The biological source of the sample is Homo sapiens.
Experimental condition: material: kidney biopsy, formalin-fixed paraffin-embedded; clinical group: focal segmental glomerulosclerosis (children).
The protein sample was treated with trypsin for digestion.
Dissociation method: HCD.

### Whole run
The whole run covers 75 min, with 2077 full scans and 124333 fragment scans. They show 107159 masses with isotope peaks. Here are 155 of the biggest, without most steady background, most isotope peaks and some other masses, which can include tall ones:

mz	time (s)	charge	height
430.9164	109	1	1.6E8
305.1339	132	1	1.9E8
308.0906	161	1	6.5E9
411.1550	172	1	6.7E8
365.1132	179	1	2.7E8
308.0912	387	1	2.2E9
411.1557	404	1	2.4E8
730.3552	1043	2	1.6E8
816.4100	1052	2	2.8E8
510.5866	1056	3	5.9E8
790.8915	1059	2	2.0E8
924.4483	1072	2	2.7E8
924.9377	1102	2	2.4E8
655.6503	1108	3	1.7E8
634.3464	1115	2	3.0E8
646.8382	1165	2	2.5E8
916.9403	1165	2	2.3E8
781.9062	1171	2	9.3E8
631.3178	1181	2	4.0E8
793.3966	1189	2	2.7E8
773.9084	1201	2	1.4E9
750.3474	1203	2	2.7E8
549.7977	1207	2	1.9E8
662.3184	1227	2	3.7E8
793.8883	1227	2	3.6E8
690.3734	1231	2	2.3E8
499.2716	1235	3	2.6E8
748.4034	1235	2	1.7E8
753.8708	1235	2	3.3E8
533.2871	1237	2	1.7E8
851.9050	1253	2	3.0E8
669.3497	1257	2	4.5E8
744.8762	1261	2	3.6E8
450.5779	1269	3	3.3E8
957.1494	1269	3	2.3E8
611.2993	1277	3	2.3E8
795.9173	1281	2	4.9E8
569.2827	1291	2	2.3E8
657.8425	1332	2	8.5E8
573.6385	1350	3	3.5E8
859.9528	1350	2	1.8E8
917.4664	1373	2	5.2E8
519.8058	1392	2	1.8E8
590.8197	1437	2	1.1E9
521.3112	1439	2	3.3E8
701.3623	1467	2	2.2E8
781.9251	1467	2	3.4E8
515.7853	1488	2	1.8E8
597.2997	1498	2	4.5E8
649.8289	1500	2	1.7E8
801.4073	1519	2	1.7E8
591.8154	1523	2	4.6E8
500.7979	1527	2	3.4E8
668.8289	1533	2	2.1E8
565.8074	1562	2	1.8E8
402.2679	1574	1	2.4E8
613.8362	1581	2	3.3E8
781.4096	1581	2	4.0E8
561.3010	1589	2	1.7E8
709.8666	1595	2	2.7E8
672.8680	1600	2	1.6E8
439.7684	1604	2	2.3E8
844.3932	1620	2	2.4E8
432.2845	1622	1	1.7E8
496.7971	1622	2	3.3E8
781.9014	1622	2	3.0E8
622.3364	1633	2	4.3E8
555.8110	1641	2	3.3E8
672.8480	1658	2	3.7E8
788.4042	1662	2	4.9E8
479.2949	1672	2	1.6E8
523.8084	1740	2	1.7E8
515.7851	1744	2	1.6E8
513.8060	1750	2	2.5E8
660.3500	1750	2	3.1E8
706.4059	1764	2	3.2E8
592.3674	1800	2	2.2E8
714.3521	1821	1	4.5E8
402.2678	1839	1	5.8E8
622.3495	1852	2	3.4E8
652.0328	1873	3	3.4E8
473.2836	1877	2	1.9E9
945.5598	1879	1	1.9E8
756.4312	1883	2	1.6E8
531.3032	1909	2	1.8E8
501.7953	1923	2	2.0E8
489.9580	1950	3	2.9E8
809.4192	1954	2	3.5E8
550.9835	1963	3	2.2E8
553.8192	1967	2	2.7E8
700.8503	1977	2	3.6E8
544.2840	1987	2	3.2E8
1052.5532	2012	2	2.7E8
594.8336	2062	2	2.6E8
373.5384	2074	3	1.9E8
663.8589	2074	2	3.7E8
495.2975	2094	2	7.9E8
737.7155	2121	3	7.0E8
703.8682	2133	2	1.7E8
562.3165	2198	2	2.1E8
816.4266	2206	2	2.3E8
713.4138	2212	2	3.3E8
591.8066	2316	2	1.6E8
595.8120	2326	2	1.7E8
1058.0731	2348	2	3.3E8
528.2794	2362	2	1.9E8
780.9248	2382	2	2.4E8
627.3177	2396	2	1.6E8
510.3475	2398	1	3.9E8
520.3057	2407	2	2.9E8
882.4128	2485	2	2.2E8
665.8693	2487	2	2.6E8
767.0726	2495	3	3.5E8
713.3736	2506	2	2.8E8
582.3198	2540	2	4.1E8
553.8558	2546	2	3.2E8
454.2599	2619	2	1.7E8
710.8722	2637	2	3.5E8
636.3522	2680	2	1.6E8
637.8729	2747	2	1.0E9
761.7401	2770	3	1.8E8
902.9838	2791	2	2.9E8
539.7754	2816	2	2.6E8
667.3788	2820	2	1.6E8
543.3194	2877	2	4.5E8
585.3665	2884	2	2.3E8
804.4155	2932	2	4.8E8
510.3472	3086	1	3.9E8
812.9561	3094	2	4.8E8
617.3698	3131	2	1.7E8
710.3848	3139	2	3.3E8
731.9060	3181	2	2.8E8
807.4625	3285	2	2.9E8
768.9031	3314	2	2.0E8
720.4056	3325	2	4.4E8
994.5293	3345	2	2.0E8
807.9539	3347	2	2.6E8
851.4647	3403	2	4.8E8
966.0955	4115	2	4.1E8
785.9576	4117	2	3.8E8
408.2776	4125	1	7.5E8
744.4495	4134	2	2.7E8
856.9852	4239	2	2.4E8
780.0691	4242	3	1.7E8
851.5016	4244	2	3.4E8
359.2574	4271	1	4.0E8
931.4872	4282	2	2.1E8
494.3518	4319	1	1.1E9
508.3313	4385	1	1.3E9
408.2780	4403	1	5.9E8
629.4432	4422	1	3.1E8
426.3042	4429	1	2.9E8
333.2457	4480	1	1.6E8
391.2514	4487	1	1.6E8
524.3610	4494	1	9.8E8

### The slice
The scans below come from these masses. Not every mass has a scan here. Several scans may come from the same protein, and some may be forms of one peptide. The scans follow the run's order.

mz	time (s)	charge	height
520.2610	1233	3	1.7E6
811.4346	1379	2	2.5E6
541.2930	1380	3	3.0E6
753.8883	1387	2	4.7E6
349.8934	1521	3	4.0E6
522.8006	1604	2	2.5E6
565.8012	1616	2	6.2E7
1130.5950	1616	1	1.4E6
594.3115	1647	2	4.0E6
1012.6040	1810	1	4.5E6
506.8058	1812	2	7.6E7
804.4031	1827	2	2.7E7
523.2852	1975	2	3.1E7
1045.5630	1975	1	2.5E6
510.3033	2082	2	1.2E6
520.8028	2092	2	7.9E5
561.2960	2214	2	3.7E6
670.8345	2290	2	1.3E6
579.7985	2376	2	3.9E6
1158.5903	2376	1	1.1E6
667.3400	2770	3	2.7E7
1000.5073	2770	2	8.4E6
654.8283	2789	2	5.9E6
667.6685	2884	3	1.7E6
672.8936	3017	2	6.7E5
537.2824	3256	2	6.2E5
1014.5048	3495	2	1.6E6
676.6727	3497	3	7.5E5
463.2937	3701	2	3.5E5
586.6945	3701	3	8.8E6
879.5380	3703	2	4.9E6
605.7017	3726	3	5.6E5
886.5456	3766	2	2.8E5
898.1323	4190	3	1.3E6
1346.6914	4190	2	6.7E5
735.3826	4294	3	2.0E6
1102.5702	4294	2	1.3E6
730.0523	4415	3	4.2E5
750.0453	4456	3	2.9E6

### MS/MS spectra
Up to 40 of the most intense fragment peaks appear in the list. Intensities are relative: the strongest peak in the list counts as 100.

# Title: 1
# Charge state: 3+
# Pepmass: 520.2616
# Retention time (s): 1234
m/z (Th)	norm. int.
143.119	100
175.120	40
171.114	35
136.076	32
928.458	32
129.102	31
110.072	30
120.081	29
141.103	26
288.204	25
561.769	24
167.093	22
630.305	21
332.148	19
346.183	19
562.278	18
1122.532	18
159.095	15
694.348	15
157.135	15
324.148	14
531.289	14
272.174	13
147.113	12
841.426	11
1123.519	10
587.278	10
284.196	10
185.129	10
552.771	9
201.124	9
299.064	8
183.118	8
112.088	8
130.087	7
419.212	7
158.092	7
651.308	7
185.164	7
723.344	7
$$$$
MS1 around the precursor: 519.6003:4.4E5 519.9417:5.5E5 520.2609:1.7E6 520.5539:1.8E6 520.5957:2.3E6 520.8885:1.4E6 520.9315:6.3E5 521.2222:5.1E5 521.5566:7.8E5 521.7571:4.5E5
First choice: IWHH[+57.0215]SFYNELR
Posterior probability: 90%
Other candidates: n/a
From: Actin, aortic smooth muscle (ACTA2, P62736) (or a close relative)
Matched peaks: imm(H) (110.072) | imm(R-NH3) (112.088) | imm(F) (120.081) | imm(Y) (136.076) | y1-NH3 (158.092) | imm(W) (159.095) | y1 (175.120) | a2 (272.174) | y2 (288.204) | int. WH (324.148) | int. HH[+57.0215] (332.148) | b3-H2O (419.212) | y4 (531.289) | y8-H2O++ (552.771) | y8++ (561.769) | y9++ (630.305) | y5 (694.348) | y10++ (723.344) | y6 (841.426) | y7 (928.458) | y8 (1122.532)

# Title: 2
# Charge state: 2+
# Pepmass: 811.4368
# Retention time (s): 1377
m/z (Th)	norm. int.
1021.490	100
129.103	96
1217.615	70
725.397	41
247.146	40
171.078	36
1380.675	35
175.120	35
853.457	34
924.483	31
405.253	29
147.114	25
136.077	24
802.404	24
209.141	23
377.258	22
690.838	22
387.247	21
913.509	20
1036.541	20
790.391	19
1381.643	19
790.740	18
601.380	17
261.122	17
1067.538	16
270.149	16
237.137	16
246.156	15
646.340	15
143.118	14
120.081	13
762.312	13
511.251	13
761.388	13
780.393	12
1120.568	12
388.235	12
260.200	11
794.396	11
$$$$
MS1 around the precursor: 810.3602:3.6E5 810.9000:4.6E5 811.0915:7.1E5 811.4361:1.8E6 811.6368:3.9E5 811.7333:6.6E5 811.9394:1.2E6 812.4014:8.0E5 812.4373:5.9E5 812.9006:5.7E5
First choice: KIYPVPYDQEELK
Posterior probability: 99%
Other candidates: n/a
From: UDP-glucuronosyltransferase 1A6 (UGT1A6, P19224)
Matched peaks: y1-H2O (129.103) | imm(Y) (136.077) | y1 (147.114) | y2 (260.200) | a3 (377.258) | b3-H2O (387.247) | b3 (405.253) | y8++ (511.251) | b5 (601.380) | y5 (646.340) | y11++ (690.838) | y6 (761.388) | y8 (1021.490) | y9 (1120.568) | y10 (1217.615) | y11 (1380.675)

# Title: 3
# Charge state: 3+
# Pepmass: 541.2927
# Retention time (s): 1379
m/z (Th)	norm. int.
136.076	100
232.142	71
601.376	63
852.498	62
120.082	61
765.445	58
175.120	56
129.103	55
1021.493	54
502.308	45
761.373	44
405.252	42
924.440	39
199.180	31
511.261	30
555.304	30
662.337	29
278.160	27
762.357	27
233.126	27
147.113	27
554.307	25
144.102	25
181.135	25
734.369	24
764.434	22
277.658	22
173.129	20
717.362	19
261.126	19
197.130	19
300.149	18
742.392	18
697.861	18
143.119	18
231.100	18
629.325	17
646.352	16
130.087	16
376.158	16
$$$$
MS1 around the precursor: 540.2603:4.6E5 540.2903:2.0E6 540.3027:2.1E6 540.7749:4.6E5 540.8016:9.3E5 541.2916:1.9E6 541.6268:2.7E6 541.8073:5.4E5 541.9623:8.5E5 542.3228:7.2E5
The same neutral mass as scan 2, in a different charge state and at about the same time. Shared peaks include scan 2's b3, b5, y1, y5, y6 and y8.
First choice: KIYPVPYDQEELK
Posterior probability: 99%
Other candidates: n/a
From: UDP-glucuronosyltransferase 1A6 (UGT1A6, P19224)
Matched peaks: y1-H2O (129.103) | y1-NH3 (130.087) | imm(Y) (136.076) | y1 (147.113) | b3 (405.252) | b4 (502.308) | b5 (601.376) | y5-NH3 (629.325) | y5 (646.352) | y6 (761.373) | y7 (924.440) | y8 (1021.493)

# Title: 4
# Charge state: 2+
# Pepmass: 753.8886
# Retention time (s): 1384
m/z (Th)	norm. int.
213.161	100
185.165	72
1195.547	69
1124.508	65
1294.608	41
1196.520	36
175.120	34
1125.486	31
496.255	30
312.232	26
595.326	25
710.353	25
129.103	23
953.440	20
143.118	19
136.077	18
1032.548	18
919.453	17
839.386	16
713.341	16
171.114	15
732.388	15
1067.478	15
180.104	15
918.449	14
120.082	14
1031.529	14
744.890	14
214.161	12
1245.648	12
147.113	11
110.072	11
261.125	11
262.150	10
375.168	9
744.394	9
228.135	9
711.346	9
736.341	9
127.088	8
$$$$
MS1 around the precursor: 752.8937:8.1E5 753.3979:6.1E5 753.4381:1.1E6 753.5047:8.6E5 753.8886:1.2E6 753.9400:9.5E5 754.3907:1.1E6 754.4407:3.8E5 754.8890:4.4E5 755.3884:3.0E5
First choice: IVVAGNNEDVSFSR
Posterior probability: 99%
Other candidates: n/a
From: Mitochondrial fission factor (MFF, Q9GZY8)
Matched peaks: imm(F) (120.082) | int. VA-CO (143.118) | int. VA (171.114) | y1 (175.120) | a2 (185.165) | b2 (213.161) | int. VAG (228.135) | y2 (262.150) | b3 (312.232) | y4 (496.255) | y5 (595.326) | y6 (710.353) | precursor-H2O++ (744.890) | y7 (839.386) | y8 (953.440) | y9 (1067.478) | y10 (1124.508) | y11 (1195.547) | y12 (1294.608)

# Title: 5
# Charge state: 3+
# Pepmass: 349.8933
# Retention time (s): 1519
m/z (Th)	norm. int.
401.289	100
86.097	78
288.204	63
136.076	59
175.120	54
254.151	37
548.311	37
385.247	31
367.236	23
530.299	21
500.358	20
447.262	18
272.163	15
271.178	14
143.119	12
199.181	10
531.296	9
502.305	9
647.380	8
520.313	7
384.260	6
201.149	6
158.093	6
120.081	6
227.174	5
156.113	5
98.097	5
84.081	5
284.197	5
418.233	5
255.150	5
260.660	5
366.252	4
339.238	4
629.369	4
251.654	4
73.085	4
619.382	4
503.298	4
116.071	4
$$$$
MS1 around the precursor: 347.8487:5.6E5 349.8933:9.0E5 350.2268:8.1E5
First choice: EK[+14.0157]IYVLLR
Posterior probability: 70%
Other candidates: E[+14.0157]KIYVLLR - 20%
From: Enhancer of rudimentary homolog (ERH, P84090)
Matched peaks for the leading candidate: imm(L/I) (86.097) | imm(Y) (136.076) | y1-NH3 (158.093) | y1 (175.120) | y3++ (201.149) | b2-H2O (254.151) | y2-NH3 (271.178) | b2 (272.163) | y2 (288.204) | b3-H2O (367.236) | y3-NH3 (384.260) | b3 (385.247) | y3 (401.289) | y4 (500.358) | a4 (520.313) | b4-H2O (530.299) | b4 (548.311) | a5 (619.382) | b5-H2O (629.369) | b5 (647.380)

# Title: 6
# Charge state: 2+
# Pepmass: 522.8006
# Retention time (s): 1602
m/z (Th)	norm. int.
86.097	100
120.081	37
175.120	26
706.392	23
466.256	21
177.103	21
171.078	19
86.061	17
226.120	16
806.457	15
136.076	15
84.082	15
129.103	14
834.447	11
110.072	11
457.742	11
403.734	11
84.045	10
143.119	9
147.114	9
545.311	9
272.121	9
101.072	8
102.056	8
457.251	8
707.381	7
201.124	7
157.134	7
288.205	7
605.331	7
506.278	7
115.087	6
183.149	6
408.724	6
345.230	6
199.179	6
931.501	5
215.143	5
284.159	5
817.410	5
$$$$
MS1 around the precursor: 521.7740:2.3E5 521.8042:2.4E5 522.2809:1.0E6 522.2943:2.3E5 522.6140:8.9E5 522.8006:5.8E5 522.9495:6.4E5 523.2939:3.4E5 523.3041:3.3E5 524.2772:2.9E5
First choice: IPQTVLW[+31.9898]R
Posterior probability: 85%
Other candidates: n/a
From: UDP-glucuronosyltransferase 1A6 (UGT1A6, P19224) (or a close relative)
Matched peaks: imm(Q-NH3) (84.045) | imm(L/I) (86.097) | imm(Q) (101.072) | y1 (175.120) | a2 (183.149) | int. TV (201.124) | int. PQ (226.120) | y6-H2O++ (408.724) | y7-H2O++ (457.251) | y7-NH3++ (457.742) | y7++ (466.256) | y3 (506.278) | y4 (605.331) | y5 (706.392) | y6-NH3 (817.410) | y6 (834.447) | y7 (931.501)

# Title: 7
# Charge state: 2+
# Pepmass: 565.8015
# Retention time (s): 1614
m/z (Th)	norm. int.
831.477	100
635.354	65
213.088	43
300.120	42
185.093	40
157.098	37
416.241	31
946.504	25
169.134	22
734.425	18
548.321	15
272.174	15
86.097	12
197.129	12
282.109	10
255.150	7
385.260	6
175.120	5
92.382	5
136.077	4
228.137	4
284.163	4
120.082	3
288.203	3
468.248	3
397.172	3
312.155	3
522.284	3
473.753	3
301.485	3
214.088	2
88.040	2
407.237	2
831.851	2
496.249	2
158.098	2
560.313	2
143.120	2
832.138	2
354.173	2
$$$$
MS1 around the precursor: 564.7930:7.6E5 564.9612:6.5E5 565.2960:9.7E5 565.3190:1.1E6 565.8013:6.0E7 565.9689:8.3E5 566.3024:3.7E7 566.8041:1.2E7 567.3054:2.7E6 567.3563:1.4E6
First choice: SPDPVSYIPR
Posterior probability: 99%
Other candidates: n/a
From: UDP-glucuronosyltransferase 1A6 (UGT1A6, P19224)
Matched peaks: imm(L/I) (86.097) | imm(D) (88.040) | imm(Y) (136.077) | a2 (157.098) | int. PV-CO (169.134) | y1 (175.120) | b2 (185.093) | int. PV (197.129) | int. PD (213.088) | y2-NH3 (255.150) | y2 (272.174) | b3-H2O (282.109) | int. PVS (284.163) | b3 (300.120) | int. DPV (312.155) | y3 (385.260) | b4 (397.172) | y7-H2O++ (407.237) | y7++ (416.241) | a5 (468.248) | y8++ (473.753) | b5 (496.249) | y9++ (522.284) | y4 (548.321) | int. PVSYI (560.313) | y5 (635.354) | y6 (734.425) | y7 (831.477) | y8 (946.504)

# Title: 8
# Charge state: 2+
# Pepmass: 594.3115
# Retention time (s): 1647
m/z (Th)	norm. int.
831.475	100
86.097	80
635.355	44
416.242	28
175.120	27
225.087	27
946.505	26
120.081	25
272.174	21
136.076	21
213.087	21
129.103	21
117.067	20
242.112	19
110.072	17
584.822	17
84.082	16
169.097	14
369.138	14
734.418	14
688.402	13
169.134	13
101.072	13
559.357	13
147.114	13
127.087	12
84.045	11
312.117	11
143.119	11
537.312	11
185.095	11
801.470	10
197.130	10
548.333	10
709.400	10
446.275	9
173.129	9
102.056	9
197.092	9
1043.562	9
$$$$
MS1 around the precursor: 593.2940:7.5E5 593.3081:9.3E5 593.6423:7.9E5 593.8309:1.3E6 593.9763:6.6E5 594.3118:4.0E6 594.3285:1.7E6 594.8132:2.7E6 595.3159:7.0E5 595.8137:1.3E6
Relative to scan 7, the neutral mass is about 57.02 Da heavier. Shared peaks include that scan's y1, y2, y5, y6, y7, y7++ and y8. Moved by the same mass: that scan's b2 to 242.112.
First choice: [+57.0215]-SPDPVSYIPR
Posterior probability: 80%
Other candidates: n/a
From: UDP-glucuronosyltransferase 1A6 (UGT1A6, P19224), if the peptide is right
Matched peaks: imm(L/I) (86.097) | a1 (117.067) | imm(Y) (136.076) | int. PV-CO (169.134) | y1 (175.120) | int. PV (197.130) | int. PD (213.087) | b2 (242.112) | y2 (272.174) | y7++ (416.242) | y5 (635.355) | y6 (734.418) | y7 (831.475) | y8 (946.505) | y9 (1043.562)

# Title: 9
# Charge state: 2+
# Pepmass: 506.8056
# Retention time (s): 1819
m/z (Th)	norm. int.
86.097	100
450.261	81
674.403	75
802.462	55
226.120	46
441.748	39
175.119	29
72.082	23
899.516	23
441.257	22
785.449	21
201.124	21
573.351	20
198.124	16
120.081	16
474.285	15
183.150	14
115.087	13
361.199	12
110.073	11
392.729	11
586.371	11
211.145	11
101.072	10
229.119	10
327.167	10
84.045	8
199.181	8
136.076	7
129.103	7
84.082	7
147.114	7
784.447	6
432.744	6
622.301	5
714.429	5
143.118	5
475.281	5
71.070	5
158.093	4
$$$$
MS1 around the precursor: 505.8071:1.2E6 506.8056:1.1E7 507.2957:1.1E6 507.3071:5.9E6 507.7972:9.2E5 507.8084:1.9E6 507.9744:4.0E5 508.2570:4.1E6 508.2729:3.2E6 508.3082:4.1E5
Relative to scan 6, the neutral mass is about 31.99 Da lighter. Shared peaks include that scan's y1. Moved by the same mass: scan 6's y3 to 474.285, y4 to 573.351, y5 to 674.403, y6 to 802.462, y7 to 899.516.
First choice: IPQTVLWR
Posterior probability: 99%
Other candidates: n/a
From: UDP-glucuronosyltransferase 1A6 (UGT1A6, P19224) (or a close relative)
Matched peaks: imm(V) (72.082) | imm(Q-NH3) (84.045) | imm(L/I) (86.097) | imm(Q) (101.072) | y1-NH3 (158.093) | y1 (175.119) | a2 (183.150) | int. PQ-CO (198.124) | int. TV (201.124) | b2 (211.145) | int. PQ (226.120) | int. PQT (327.167) | y2 (361.199) | y6-H2O++ (392.729) | y7-H2O++ (441.257) | y7-NH3++ (441.748) | y7++ (450.261) | y3 (474.285) | y4 (573.351) | y5 (674.403) | y6-H2O (784.447) | y6 (802.462) | y7 (899.516)

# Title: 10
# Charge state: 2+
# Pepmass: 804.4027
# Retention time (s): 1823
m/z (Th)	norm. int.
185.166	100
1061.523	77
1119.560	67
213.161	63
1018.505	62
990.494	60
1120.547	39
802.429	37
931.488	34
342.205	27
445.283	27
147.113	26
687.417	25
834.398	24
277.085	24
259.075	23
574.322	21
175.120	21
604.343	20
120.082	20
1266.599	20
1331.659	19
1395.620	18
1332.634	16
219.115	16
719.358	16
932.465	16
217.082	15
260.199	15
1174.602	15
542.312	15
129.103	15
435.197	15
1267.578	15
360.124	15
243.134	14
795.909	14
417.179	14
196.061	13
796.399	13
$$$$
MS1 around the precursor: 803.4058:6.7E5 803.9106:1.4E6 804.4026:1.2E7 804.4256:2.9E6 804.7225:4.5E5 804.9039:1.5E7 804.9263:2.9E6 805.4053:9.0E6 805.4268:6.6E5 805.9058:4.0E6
First choice: VLEM[+15.9949]TSEDLENALK
Posterior probability: 99%
Other candidates: n/a
From: UDP-glucuronosyltransferase 1A6 (UGT1A6, P19224) (or a close relative)
Matched peaks: y1-H2O (129.103) | y1 (147.113) | a2 (185.166) | b2 (213.161) | int. SE (217.082) | int. LE (243.134) | int. EM[+15.9949]-H2O (259.075) | y2 (260.199) | int. EM[+15.9949] (277.085) | b3 (342.205) | y4 (445.283) | y5 (574.322) | y6 (687.417) | y7 (802.429) | y8 (931.488) | y9 (1018.505) | y10 (1119.560) | y11 (1266.599) | y12 (1395.620)

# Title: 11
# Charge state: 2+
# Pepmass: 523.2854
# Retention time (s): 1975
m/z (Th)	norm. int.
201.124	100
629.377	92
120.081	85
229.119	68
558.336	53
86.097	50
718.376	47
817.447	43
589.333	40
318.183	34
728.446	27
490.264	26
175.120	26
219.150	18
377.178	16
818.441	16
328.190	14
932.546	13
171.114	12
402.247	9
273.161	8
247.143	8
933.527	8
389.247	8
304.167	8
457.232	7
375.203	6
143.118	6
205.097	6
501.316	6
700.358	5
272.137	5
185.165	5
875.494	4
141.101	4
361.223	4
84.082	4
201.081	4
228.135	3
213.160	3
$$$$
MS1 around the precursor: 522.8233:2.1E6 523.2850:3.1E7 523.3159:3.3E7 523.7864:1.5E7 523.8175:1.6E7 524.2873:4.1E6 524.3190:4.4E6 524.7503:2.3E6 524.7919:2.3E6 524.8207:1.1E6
First choice: DIVEVLSDR
Posterior probability: 99%
Other candidates: n/a
From: UDP-glucuronosyltransferase 1A6 (UGT1A6, P19224)
Matched peaks: imm(L/I) (86.097) | y1 (175.120) | int. IV-CO (185.165) | a2 (201.124) | int. IV (213.160) | b2 (229.119) | y2-H2O (272.137) | b3 (328.190) | y3 (377.178) | b4 (457.232) | y4 (490.264) | y5 (589.333) | y6 (718.376) | y7 (817.447)
Apparently also in the isolation window: LGFVAGVINR [z=2] - b2 (171.114) | b3 (318.183) | y3 (402.247) | y4 (501.316) | y5 (558.336) | y6 (629.377) | y7 (728.446)

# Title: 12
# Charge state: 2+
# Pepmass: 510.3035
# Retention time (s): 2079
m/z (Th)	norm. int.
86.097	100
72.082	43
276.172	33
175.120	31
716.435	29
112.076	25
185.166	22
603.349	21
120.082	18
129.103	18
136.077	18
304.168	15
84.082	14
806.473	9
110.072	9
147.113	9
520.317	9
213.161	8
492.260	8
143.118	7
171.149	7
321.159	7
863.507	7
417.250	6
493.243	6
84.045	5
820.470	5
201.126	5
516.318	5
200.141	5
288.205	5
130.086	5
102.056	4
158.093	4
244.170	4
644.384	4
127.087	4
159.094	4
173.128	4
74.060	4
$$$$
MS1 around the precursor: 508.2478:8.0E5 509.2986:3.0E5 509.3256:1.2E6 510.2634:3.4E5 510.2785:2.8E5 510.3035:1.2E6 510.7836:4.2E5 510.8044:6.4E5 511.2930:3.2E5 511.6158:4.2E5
First choice: [+27.9949]-KFLSVLER
Posterior probability: 45%
Other candidates: K[+27.9949]FLSVLER - 40%
From: Epoxide hydrolase 1 (EPHX1, P07099)
Matched peaks for the leading candidate: imm(V) (72.082) | imm(E-H2O) (84.045) | imm(K-NH3) (84.082) | imm(L/I) (86.097) | imm(E) (102.056) | imm(F) (120.082) | a1 (129.103) | y1-NH3 (158.093) | int. LS-CO (173.128) | y1 (175.120) | int. VL-CO (185.166) | int. LS (201.126) | int. VL (213.161) | a2 (276.172) | b2 (304.168) | b3 (417.250) | y4 (516.318) | b5 (603.349) | b6 (716.435) | y7 (863.507)

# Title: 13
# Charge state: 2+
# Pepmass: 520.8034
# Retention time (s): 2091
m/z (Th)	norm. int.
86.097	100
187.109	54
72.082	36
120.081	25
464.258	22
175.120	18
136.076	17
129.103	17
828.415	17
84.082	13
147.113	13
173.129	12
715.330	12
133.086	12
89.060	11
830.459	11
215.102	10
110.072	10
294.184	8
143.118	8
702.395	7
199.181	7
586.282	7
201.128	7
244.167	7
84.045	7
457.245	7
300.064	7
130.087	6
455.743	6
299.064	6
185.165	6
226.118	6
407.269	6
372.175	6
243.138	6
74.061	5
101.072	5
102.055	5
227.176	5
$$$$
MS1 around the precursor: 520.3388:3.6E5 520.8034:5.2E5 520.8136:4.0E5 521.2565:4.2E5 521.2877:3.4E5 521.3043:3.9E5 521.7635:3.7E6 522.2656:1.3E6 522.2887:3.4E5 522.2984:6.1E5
Against scan 9, this peptide measures about 28.00 Da heavier. The peaks in common include that scan's y1. Shifted by that mass, divided by the ion's charge: that scan's y5 to 702.395, y6 to 830.459, y7++ to 464.258.
First choice: IPQT[+27.9949]VLWR
Posterior probability: 60%
Other candidates: n/a
From: UDP-glucuronosyltransferase 1A6 (UGT1A6, P19224) (or a close relative), if the peptide is right
Matched peaks: imm(V) (72.082) | imm(Q-NH3) (84.045) | imm(L/I) (86.097) | imm(Q) (101.072) | y1 (175.120) | y7-NH3++ (455.743) | y7++ (464.258) | y5 (702.395) | y6 (830.459)

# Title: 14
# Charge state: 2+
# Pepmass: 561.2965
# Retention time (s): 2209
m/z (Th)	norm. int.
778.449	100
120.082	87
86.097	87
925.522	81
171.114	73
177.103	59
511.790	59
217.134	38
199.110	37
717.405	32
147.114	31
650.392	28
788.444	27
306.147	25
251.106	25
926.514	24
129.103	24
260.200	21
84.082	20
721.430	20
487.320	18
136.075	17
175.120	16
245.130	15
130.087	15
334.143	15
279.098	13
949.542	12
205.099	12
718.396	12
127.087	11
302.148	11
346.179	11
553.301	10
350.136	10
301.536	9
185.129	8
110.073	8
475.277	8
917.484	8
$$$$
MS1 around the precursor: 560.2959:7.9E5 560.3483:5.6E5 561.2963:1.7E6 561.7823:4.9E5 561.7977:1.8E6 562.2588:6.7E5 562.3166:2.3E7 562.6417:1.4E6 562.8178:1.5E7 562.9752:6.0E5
First choice: TTMATRTSPR
Posterior probability: 90%
Other candidates: n/a
From: Centromere protein F (CENPF, P49454)
Matched peaks: y1 (175.120) | a3 (306.147) | b3 (334.143) | y6 (717.405) | y7 (788.444)

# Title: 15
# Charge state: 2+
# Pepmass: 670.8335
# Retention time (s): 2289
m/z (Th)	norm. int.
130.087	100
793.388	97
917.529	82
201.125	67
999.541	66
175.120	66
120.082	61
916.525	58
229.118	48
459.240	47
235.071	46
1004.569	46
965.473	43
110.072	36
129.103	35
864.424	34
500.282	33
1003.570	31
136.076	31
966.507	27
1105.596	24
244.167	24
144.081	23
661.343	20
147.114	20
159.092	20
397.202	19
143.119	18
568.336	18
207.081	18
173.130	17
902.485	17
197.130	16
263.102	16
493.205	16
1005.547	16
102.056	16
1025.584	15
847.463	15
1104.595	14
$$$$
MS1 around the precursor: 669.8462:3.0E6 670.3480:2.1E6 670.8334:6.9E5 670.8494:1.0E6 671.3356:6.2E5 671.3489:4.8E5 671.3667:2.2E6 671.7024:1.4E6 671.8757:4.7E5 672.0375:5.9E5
First choice: [+27.9949]-SFLTAPQTEYR
Posterior probability: 55%
Other candidates: S[+27.9949]FLTAPQTEYR - 20%
From: UDP-glucuronosyltransferase 1A6 (UGT1A6, P19224), if the peptide is right
Matched peaks for the leading candidate: imm(E) (102.056) | imm(F) (120.082) | imm(Y) (136.076) | y1 (175.120) | b2 (263.102) | y6++ (397.202) | y6 (793.388) | y7 (864.424) | y8 (965.473)

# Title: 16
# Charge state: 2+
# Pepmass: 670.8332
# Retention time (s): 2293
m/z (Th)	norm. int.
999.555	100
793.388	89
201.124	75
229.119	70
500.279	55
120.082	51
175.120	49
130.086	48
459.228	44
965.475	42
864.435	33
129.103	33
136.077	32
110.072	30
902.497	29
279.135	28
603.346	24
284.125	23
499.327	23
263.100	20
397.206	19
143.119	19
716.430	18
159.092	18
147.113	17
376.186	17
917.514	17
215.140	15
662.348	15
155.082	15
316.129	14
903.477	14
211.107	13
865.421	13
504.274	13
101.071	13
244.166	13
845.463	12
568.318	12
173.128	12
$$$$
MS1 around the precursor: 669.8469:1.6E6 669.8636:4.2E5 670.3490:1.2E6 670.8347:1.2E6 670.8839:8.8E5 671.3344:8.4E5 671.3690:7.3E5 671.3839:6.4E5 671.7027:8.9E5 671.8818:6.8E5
First choice: [+27.9949]-SFLTAPQTEYR
Posterior probability: 80%
Other candidates: S[+27.9949]FLTAPQTEYR - 5%
From: UDP-glucuronosyltransferase 1A6 (UGT1A6, P19224)
Matched peaks for the leading candidate: imm(Q) (101.071) | imm(F) (120.082) | imm(Y) (136.077) | y1 (175.120) | b2 (263.100) | b3 (376.186) | b4-H2O (459.228) | y6 (793.388) | y7 (864.435) | y8 (965.475)

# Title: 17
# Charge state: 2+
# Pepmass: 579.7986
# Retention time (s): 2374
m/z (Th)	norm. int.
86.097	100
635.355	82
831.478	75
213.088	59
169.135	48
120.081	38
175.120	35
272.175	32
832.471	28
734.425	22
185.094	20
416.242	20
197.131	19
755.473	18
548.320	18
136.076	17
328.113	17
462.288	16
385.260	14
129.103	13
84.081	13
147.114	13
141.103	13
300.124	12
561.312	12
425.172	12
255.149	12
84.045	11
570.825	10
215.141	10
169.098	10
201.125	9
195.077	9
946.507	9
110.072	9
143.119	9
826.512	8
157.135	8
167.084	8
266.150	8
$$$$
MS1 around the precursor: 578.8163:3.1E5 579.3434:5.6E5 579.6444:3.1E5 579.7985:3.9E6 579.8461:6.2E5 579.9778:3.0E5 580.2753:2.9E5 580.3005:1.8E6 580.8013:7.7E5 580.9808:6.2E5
Relative to scan 7, the neutral mass is about 27.99 Da heavier. The peaks in common include that scan's y2, y3, y4, y5, y6, y7, y7++ and y8. Shifted by that mass: that scan's b2 to 213.088, b3 to 328.113, b4 to 425.172.
First choice: [+27.9949]-SPDPVSYIPR
Posterior probability: 85%
Other candidates: n/a
From: UDP-glucuronosyltransferase 1A6 (UGT1A6, P19224)
Matched peaks: imm(L/I) (86.097) | imm(Y) (136.076) | int. PV-CO (169.135) | y1 (175.120) | a2 (185.094) | b2-H2O (195.077) | int. PV (197.131) | b2 (213.088) | y2-NH3 (255.149) | y2 (272.175) | a3 (300.124) | b3 (328.113) | y3 (385.260) | y7++ (416.242) | b4 (425.172) | y4 (548.320) | y5 (635.355) | y6 (734.425) | y7 (831.478) | y8 (946.507)

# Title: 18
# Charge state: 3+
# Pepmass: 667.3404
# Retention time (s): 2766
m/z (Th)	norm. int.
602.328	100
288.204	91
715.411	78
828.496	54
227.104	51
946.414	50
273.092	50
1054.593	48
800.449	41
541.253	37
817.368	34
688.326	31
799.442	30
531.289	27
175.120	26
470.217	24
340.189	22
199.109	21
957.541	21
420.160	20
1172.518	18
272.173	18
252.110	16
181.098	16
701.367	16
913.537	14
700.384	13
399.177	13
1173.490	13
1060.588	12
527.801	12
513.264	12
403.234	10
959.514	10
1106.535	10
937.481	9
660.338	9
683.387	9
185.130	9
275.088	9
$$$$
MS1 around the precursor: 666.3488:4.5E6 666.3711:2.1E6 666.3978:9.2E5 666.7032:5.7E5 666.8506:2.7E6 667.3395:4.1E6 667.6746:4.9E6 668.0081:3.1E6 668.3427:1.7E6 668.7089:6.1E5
First choice: GGHFAAFEEPELLAQDIR
Posterior probability: 99%
Other candidates: n/a
From: Epoxide hydrolase 1 (EPHX1, P07099)
Matched peaks: y1 (175.120) | int. LA (185.130) | int. EP-CO (199.109) | int. EP (227.104) | b3 (252.110) | y2 (288.204) | int. PEL (340.189) | b4 (399.177) | y3 (403.234) | b5 (470.217) | y9++ (527.801) | y4 (531.289) | b6 (541.253) | y5 (602.328) | b7 (688.326) | y6 (715.411) | b8 (817.368) | y7 (828.496) | b9 (946.414) | y8 (957.541) | y9 (1054.593) | b11 (1172.518)

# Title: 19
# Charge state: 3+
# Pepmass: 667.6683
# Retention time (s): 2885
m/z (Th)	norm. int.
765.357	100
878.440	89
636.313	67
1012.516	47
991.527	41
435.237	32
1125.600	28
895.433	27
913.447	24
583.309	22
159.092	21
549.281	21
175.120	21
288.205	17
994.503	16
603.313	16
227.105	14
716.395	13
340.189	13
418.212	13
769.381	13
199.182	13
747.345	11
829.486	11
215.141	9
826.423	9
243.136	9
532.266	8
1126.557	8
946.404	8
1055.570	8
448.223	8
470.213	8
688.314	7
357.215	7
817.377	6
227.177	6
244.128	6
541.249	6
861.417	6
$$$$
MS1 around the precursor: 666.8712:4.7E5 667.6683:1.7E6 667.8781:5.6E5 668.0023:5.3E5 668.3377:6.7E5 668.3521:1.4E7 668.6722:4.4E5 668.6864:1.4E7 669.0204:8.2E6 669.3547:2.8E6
Compared with scan 18, the neutral mass is about 0.98 Da heavier. Recurring here: that scan's b5, b6, b7, b8, b9, y1 and y2. Moved by the same mass: that scan's y4 to 532.266, y5 to 603.313, y6 to 716.395, y7 to 829.486, y9 to 1055.570.
First choice: GGHFAAFEEPELLAQ[+0.9840]DIR
Posterior probability: 95%
Other candidates: n/a
From: Epoxide hydrolase 1 (EPHX1, P07099)
Matched peaks: y1 (175.120) | y2 (288.205) | b5 (470.213) | y4 (532.266) | b6 (541.249) | y5 (603.313) | b7 (688.314) | y6 (716.395) | b8 (817.377) | y7 (829.486) | b9 (946.404) | y9 (1055.570)

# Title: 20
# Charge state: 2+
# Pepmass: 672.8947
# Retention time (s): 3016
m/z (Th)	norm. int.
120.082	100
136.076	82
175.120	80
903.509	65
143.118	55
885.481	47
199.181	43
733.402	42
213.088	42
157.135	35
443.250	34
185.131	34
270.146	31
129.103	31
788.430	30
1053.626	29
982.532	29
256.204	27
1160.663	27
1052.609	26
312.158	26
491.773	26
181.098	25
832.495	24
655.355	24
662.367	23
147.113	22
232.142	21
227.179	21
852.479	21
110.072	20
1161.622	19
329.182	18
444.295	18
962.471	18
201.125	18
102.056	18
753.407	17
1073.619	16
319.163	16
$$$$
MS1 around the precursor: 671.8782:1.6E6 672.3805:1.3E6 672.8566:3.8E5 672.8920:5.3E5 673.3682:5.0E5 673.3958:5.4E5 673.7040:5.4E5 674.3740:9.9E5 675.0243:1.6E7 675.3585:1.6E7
First choice: IASGLGLAW[+31.9898]IVGR
Posterior probability: 90%
Other candidates: n/a
From: Glutathione S-transferase 3, mitochondrial (MGST3, O14880)
Matched peaks: a2 (157.135) | y1 (175.120) | b2 (185.131) | y2 (232.142) | b4 (329.182) | y4 (444.295) | y5 (662.367) | y6 (733.402) | y8 (903.509) | y10 (1073.619)

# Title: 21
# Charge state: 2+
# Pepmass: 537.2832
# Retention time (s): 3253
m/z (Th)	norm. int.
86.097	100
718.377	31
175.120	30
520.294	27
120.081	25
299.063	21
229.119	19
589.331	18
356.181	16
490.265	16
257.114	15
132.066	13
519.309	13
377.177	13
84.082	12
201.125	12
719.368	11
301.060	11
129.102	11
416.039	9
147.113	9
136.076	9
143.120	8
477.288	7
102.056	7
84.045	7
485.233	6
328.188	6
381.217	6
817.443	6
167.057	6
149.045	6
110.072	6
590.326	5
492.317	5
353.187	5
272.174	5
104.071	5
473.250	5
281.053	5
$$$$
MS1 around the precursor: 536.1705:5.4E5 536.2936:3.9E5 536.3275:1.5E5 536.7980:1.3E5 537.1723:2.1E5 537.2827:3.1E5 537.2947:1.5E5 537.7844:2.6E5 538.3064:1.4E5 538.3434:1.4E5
Against scan 11, this peptide measures about 28.00 Da heavier. The peaks in common include that scan's y1, y3, y4, y5, y6 and y7. Shifted by that mass: scan 11's b2 to 257.114, b3 to 356.181, b4 to 485.233.
First choice: [+27.9949]-DIVEVLSDR
Posterior probability: 85%
Other candidates: n/a
From: UDP-glucuronosyltransferase 1A6 (UGT1A6, P19224)
Matched peaks: imm(E-H2O) (84.045) | imm(L/I) (86.097) | imm(E) (102.056) | y1 (175.120) | int. LS (201.125) | a2 (229.119) | b2 (257.114) | a3 (328.188) | b3 (356.181) | y3 (377.177) | b4 (485.233) | y4 (490.265) | y5 (589.331) | y6 (718.377) | y7 (817.443)

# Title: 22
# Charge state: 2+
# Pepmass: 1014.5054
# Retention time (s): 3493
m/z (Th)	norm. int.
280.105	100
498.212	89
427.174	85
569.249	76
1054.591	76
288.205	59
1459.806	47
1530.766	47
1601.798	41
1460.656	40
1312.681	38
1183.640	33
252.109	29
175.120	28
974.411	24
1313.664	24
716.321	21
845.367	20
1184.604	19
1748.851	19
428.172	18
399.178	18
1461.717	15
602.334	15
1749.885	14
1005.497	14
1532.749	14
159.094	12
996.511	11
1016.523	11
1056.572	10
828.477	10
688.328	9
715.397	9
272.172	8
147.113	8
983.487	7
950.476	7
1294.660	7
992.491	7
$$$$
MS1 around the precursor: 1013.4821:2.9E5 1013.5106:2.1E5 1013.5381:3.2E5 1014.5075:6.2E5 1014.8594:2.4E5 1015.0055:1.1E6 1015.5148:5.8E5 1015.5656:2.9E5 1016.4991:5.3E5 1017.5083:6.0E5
Compared with scan 18, this peptide measures about 28.00 Da heavier. Recurring here: that scan's y1, y2, y5 and y9. Moved by the same mass: that scan's b3 to 280.105, b4 to 427.174, b5 to 498.212, b6 to 569.249, b7 to 716.321.
First choice: [+27.9949]-GGHFAAFEEPELLAQDIR
Posterior probability: 85%
Other candidates: n/a
From: Epoxide hydrolase 1 (EPHX1, P07099)
Matched peaks: y1 (175.120) | a3 (252.109) | b3 (280.105) | y2 (288.205) | a4 (399.178) | b4 (427.174) | b5 (498.212) | b6 (569.249) | y5 (602.334) | b7 (716.321) | b8 (845.367) | b9 (974.411) | precursor-H2O++ (1005.497) | y9 (1054.591) | y10 (1183.640) | y11-H2O (1294.660) | y11 (1312.681) | y13 (1530.766) | y14 (1601.798)

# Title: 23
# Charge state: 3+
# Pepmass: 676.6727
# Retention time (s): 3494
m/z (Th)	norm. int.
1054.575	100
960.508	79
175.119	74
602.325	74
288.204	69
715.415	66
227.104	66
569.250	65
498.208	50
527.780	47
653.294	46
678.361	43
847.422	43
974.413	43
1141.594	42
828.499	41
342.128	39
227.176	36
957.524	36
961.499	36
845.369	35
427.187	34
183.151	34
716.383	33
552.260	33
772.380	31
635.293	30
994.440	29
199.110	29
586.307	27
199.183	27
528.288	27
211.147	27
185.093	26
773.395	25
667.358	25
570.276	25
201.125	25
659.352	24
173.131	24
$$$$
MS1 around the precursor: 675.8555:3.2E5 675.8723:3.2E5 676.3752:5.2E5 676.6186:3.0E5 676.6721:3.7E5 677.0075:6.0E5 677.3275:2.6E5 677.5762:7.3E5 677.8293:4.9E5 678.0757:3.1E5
The same neutral mass as scan 22, at another charge and at about the same time. Shared peaks include scan 22's b5, b6, b8, b9, y1, y2, y5 and y9.
First choice: [+27.9949]-GGHFAAFEEPELLAQDIR
Posterior probability: 60%
Other candidates: n/a
From: Epoxide hydrolase 1 (EPHX1, P07099), if the peptide is right
Matched peaks: y1 (175.119) | y2 (288.204) | b5 (498.208) | b6 (569.250) | y5 (602.325) | y6 (715.415) | y7 (828.499) | b8 (845.369) | y8 (957.524) | b9 (974.413) | y9 (1054.575)

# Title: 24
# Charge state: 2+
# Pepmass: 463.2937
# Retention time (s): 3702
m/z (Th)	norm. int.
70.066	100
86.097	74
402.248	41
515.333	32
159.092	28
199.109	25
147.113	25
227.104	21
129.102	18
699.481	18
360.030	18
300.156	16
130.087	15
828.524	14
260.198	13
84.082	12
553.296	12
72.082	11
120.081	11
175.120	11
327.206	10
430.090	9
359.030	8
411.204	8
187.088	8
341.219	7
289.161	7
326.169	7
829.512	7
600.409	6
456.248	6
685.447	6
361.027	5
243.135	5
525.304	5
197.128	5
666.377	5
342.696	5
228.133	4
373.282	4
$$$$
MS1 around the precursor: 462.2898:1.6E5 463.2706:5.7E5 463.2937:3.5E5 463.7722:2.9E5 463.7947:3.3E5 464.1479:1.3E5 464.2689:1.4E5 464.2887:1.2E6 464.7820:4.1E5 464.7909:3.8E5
First choice: PEVNLLLK
Posterior probability: 99%
Other candidates: n/a
From: UDP-glucuronosyltransferase 1A6 (UGT1A6, P19224)
Matched peaks: imm(P) (70.066) | imm(V) (72.082) | imm(K-NH3) (84.082) | imm(L/I) (86.097) | y1-H2O (129.102) | y1-NH3 (130.087) | y1 (147.113) | a2 (199.109) | b2 (227.104) | int. NL (228.133) | y2 (260.198) | b3 (326.169) | int. VNL (327.206) | int. NLL (341.219) | y3 (373.282) | int. EVNL (456.248) | a5 (525.304) | b5 (553.296) | y5 (600.409) | b6 (666.377) | y6 (699.481) | y7 (828.524)

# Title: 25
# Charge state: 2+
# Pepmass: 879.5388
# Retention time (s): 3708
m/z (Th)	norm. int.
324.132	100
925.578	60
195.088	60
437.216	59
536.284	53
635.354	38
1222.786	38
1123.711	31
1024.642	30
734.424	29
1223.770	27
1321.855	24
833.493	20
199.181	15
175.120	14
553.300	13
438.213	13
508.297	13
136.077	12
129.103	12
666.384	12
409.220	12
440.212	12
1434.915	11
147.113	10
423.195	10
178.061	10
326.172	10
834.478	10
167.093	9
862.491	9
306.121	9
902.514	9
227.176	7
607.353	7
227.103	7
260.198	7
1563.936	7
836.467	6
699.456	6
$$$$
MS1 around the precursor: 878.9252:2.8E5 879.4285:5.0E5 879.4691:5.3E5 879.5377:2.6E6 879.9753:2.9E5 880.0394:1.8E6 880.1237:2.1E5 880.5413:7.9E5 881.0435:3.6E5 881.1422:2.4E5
First choice: GHEIVVVVPEVNLLLK
Posterior probability: 99%
Other candidates: n/a
From: UDP-glucuronosyltransferase 1A6 (UGT1A6, P19224)
Matched peaks: y1-H2O (129.103) | y1 (147.113) | a2 (167.093) | b2 (195.088) | int. LL-CO (199.181) | int. PE (227.103) | int. LL (227.176) | y2 (260.198) | b3-H2O (306.121) | b3 (324.132) | int. VPE (326.172) | a4 (409.220) | b4 (437.216) | b5 (536.284) | int. PEVNL (553.300) | b6 (635.354) | int. PEVNLL (666.384) | b7 (734.424) | b8 (833.493) | y8 (925.578) | y9 (1024.642) | y10 (1123.711) | y11 (1222.786) | y12 (1321.855)

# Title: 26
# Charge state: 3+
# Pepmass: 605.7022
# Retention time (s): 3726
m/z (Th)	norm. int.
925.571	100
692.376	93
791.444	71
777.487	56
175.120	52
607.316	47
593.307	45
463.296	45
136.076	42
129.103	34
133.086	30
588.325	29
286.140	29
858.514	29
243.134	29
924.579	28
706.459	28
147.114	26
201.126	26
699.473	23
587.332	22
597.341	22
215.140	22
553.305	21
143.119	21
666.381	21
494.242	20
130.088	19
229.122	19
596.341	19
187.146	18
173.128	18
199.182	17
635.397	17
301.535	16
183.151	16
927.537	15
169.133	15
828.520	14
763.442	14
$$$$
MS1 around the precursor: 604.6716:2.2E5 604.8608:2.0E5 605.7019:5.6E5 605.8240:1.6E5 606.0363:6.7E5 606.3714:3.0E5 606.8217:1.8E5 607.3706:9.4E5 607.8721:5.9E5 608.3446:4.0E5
First choice: [+57.0215]-GHEIVVVVPEVNLLLK
Posterior probability: 40%
Other candidates: GH[+57.0215]EIVVVVPEVNLLLK - 25%; GHE[+57.0215]IVVVVPEVNLLLK - 5%
From: UDP-glucuronosyltransferase 1A6 (UGT1A6, P19224), if the peptide is right
Matched peaks for the leading candidate: y1-H2O (129.103) | y1-NH3 (130.088) | y1 (147.114) | y3++ (187.146) | y8++ (463.296) | b4 (494.242) | int. PEVNL (553.305) | b5 (593.307) | int. PEVNLL (666.381) | b6 (692.376) | y6 (699.473) | b7 (791.444) | y7 (828.520) | y8 (925.571)

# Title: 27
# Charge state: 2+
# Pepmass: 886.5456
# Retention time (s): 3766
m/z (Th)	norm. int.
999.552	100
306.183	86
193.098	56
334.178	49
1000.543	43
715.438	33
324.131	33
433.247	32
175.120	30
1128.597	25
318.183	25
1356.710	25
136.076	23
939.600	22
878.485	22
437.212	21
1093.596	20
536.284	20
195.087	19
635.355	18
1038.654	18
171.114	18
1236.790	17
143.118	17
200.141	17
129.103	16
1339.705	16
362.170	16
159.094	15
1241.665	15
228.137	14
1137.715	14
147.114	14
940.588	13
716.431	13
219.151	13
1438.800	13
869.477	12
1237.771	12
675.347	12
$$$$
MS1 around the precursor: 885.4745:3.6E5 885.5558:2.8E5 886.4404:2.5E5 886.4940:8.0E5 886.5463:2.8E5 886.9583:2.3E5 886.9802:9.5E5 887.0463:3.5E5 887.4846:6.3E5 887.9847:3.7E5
Relative to scan 25, this peptide measures about 14.01 Da heavier. The peaks in common include scan 25's b2, b3, b4, b5, b6 and y1. Moved by the same mass: that scan's y8 to 939.600, y9 to 1038.654, y10 to 1137.715, y11 to 1236.790.
First choice: GHEIVVVVPE[+14.0157]VNLLLK
Posterior probability: 80%
Other candidates: n/a
From: UDP-glucuronosyltransferase 1A6 (UGT1A6, P19224), if the peptide is right
Matched peaks: y1-H2O (129.103) | y1 (147.114) | b2 (195.087) | b3 (324.131) | b4 (437.212) | b5 (536.284) | b6 (635.355) | y8 (939.600) | y9 (1038.654) | y10 (1137.715) | y11 (1236.790)

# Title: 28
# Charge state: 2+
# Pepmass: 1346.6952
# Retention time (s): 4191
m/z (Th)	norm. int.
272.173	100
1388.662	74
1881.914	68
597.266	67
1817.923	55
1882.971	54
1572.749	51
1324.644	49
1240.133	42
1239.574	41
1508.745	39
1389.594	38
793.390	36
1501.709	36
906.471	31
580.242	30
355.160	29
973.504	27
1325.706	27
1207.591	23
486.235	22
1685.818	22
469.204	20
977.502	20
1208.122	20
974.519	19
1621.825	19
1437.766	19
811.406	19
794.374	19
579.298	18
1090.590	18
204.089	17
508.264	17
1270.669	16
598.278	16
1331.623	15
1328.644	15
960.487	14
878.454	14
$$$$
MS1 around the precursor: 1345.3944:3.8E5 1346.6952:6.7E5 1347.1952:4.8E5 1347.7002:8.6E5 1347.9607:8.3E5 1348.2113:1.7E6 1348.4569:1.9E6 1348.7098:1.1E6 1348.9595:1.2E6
First choice: TIPGAENQPVIAIGGSYGGM[+15.9949]LAAWFR
Posterior probability: 90%
Other candidates: n/a
From: Lysosomal Pro-X carboxypeptidase (PRCP, P42785)
Matched peaks: int. PGAE (355.160) | int. ENQP (469.204) | y3 (508.264) | y4 (579.298) | b8-H2O (793.390) | b8-NH3 (794.374) | b8 (811.406) | y12 (1331.623) | y13 (1388.662) | y14 (1501.709) | y15-CH4SO (1508.745) | y15 (1572.749) | y16 (1685.818)

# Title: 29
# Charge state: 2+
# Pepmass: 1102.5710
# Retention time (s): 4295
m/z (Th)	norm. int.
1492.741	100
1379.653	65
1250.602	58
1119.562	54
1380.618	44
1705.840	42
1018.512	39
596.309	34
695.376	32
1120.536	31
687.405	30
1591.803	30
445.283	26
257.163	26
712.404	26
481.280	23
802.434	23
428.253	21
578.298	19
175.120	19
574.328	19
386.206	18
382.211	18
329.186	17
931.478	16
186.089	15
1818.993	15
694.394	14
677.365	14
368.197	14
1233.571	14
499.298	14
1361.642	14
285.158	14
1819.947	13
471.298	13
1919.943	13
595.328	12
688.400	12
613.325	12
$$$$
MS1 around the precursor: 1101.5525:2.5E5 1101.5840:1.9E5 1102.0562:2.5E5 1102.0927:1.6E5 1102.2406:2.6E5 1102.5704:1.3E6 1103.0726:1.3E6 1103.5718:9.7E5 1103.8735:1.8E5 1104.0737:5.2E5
Compared with scan 10, this peptide measures about 596.34 Da heavier. Recurring here: that scan's y4, y5, y6, y7, y8, y9 and y10.
First choice: GAGVTLNVLEMTSEDLENALK
Posterior probability: 99%
Other candidates: n/a
From: UDP-glucuronosyltransferase 1A6 (UGT1A6, P19224) (or a close relative)
Matched peaks: b3 (186.089) | a4 (257.163) | b4 (285.158) | int. TLN (329.186) | b5-H2O (368.197) | b5 (386.206) | y4-NH3 (428.253) | y4 (445.283) | a6 (471.298) | b6-H2O (481.280) | b6 (499.298) | y5 (574.328) | b7-H2O (595.328) | b7-NH3 (596.309) | y6 (687.405) | b8-H2O (694.394) | b8-NH3 (695.376) | b8 (712.404) | y7 (802.434) | y8 (931.478) | y9 (1018.512) | y10 (1119.562) | y11-NH3 (1233.571) | y11 (1250.602) | y12-H2O (1361.642) | y12 (1379.653) | y13 (1492.741) | y14 (1591.803) | y15 (1705.840)

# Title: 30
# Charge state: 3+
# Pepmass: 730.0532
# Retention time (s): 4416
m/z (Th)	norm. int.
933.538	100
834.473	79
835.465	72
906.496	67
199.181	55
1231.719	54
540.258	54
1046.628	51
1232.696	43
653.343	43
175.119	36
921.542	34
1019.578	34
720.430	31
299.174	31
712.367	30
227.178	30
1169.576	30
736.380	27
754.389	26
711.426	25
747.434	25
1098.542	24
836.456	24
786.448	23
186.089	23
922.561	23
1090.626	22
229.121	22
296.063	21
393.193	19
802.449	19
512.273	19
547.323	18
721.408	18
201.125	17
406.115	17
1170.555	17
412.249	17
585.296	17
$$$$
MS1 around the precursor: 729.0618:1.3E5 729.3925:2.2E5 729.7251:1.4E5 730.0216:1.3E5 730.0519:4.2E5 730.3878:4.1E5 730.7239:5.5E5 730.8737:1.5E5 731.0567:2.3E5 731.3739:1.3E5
First choice: [+27.9949]-HLNFLTSEQALADFAELIK
Posterior probability: 85%
Other candidates: n/a
From: Lysosomal Pro-X carboxypeptidase (PRCP, P42785)
Matched peaks: b3 (393.193) | b4 (540.258) | b5 (653.343) | y6 (720.430) | b6-H2O (736.380) | b6 (754.389) | y7 (835.465) | y8 (906.496) | y9 (1019.578) | y10 (1090.626) | b9 (1098.542) | b10 (1169.576)

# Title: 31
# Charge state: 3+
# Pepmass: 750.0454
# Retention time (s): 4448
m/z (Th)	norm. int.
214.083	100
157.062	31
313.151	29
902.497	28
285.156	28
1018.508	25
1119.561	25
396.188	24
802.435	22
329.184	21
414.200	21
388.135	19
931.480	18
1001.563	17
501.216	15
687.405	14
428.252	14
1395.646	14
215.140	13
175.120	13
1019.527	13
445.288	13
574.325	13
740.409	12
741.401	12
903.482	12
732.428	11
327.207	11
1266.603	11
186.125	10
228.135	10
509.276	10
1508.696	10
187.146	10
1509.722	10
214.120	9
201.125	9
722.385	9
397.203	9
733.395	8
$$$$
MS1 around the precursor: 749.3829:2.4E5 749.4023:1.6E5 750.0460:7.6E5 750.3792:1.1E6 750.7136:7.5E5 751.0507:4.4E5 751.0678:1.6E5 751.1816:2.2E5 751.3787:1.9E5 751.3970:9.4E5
Compared with scan 29, the neutral mass is about 43.99 Da heavier. Shared peaks include that scan's y4, y5, y6, y7, y8, y9 and y10.
First choice: [+27.9949]-GAGVTLNVLEM[+15.9949]TSEDLENALK
Posterior probability: 90%
Other candidates: n/a
From: UDP-glucuronosyltransferase 1A6 (UGT1A6, P19224) (or a close relative)
Matched peaks: b2 (157.062) | int. NV-CO (186.125) | int. TL-CO (187.146) | int. VT (201.125) | b3 (214.083) | int. NV (214.120) | int. TL (215.140) | int. LN (228.135) | a4 (285.156) | b4 (313.151) | int. LNV (327.207) | int. TLN (329.184) | b5-H2O (396.188) | b5 (414.200) | y4-NH3 (428.252) | y4 (445.288) | b6-H2O (509.276) | y5 (574.325) | y6 (687.405) | b8-H2O (722.385) | b8 (740.409) | y7 (802.435) | y8 (931.480) | y9 (1018.508) | y10 (1119.561) | y11 (1266.603) | y12 (1395.646)

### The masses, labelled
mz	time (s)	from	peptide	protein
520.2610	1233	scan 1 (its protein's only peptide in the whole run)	IWHH[+57.0215]SFYNELR	ACTA2 (or a close relative) (rests on one peptide)
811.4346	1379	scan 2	KIYPVPYDQEELK	UGT1A6
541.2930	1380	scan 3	KIYPVPYDQEELK	UGT1A6
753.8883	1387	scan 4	IVVAGNNEDVSFSR	MFF
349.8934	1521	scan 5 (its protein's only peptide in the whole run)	EK[+14.0157]IYVLLR (site uncertain)	ERH (rests on one peptide)
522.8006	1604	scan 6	IPQTVLW[+31.9898]R	UGT1A6 (or a close relative)
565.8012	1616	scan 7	SPDPVSYIPR	UGT1A6
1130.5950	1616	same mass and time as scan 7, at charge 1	SPDPVSYIPR	UGT1A6
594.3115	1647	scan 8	[+57.0215]-SPDPVSYIPR (uncertain)	UGT1A6, if the peptide is right
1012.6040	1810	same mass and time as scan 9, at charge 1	IPQTVLWR	UGT1A6 (or a close relative)
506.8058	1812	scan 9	IPQTVLWR	UGT1A6 (or a close relative)
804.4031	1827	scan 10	VLEM[+15.9949]TSEDLENALK	UGT1A6 (or a close relative)
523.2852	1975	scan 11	DIVEVLSDR	UGT1A6
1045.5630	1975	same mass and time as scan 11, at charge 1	DIVEVLSDR	UGT1A6
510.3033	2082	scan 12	[+27.9949]-KFLSVLER (site uncertain)	EPHX1
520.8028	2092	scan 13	IPQT[+27.9949]VLWR (uncertain)	UGT1A6 (or a close relative), if the peptide is right
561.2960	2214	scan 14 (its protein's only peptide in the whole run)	TTMATRTSPR	CENPF (rests on one peptide)
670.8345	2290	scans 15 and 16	[+27.9949]-SFLTAPQTEYR (site uncertain)	UGT1A6
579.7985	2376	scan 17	[+27.9949]-SPDPVSYIPR	UGT1A6
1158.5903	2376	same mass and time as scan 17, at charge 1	[+27.9949]-SPDPVSYIPR	UGT1A6
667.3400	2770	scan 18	GGHFAAFEEPELLAQDIR	EPHX1
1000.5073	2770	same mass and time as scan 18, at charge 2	GGHFAAFEEPELLAQDIR	EPHX1
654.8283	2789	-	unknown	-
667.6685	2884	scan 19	GGHFAAFEEPELLAQ[+0.9840]DIR	EPHX1
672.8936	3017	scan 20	IASGLGLAW[+31.9898]IVGR	MGST3
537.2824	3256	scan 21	[+27.9949]-DIVEVLSDR	UGT1A6
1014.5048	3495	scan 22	[+27.9949]-GGHFAAFEEPELLAQDIR	EPHX1
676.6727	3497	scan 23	[+27.9949]-GGHFAAFEEPELLAQDIR (uncertain)	EPHX1, if the peptide is right
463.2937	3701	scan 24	PEVNLLLK	UGT1A6
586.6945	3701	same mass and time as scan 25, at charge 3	GHEIVVVVPEVNLLLK	UGT1A6
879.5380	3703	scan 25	GHEIVVVVPEVNLLLK	UGT1A6
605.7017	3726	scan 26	[+57.0215]-GHEIVVVVPEVNLLLK (only a guess)	UGT1A6, if the peptide is right
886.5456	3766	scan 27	GHEIVVVVPE[+14.0157]VNLLLK (uncertain)	UGT1A6, if the peptide is right
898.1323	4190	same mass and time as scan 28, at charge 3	TIPGAENQPVIAIGGSYGGM[+15.9949]LAAWFR	PRCP
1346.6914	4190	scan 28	TIPGAENQPVIAIGGSYGGM[+15.9949]LAAWFR	PRCP
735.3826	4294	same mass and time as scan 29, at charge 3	GAGVTLNVLEMTSEDLENALK	UGT1A6 (or a close relative)
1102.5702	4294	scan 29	GAGVTLNVLEMTSEDLENALK	UGT1A6 (or a close relative)
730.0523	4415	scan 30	[+27.9949]-HLNFLTSEQALADFAELIK	PRCP
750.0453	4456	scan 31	[+27.9949]-GAGVTLNVLEM[+15.9949]TSEDLENALK	UGT1A6 (or a close relative)

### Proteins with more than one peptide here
- Scans 2, 3, 6, 7, 9, 10, 11, 16, 17, 21, 24, 25, 29 and 31: 9 peptides of UDP-glucuronosyltransferase 1A6 (UGT1A6, P19224). These scans cover residues 44-68, 76-88, 103-113, 185-194, 328-335 and 407-427 of its 532 residues. 3 of the peptides could also come from a close relative. Scans 8, 13, 15, 26 and 27 may belong here too.
- Scans 12, 18, 19 and 22: 2 peptides of Epoxide hydrolase 1 (EPHX1, P07099). These scans cover residues 429-454 of its 455 residues. Scan 23 may belong here too.
- Scans 28 and 30: 2 peptides of Lysosomal Pro-X carboxypeptidase (PRCP, P42785). These scans cover residues 141-159 and 164-189 of its 496 residues.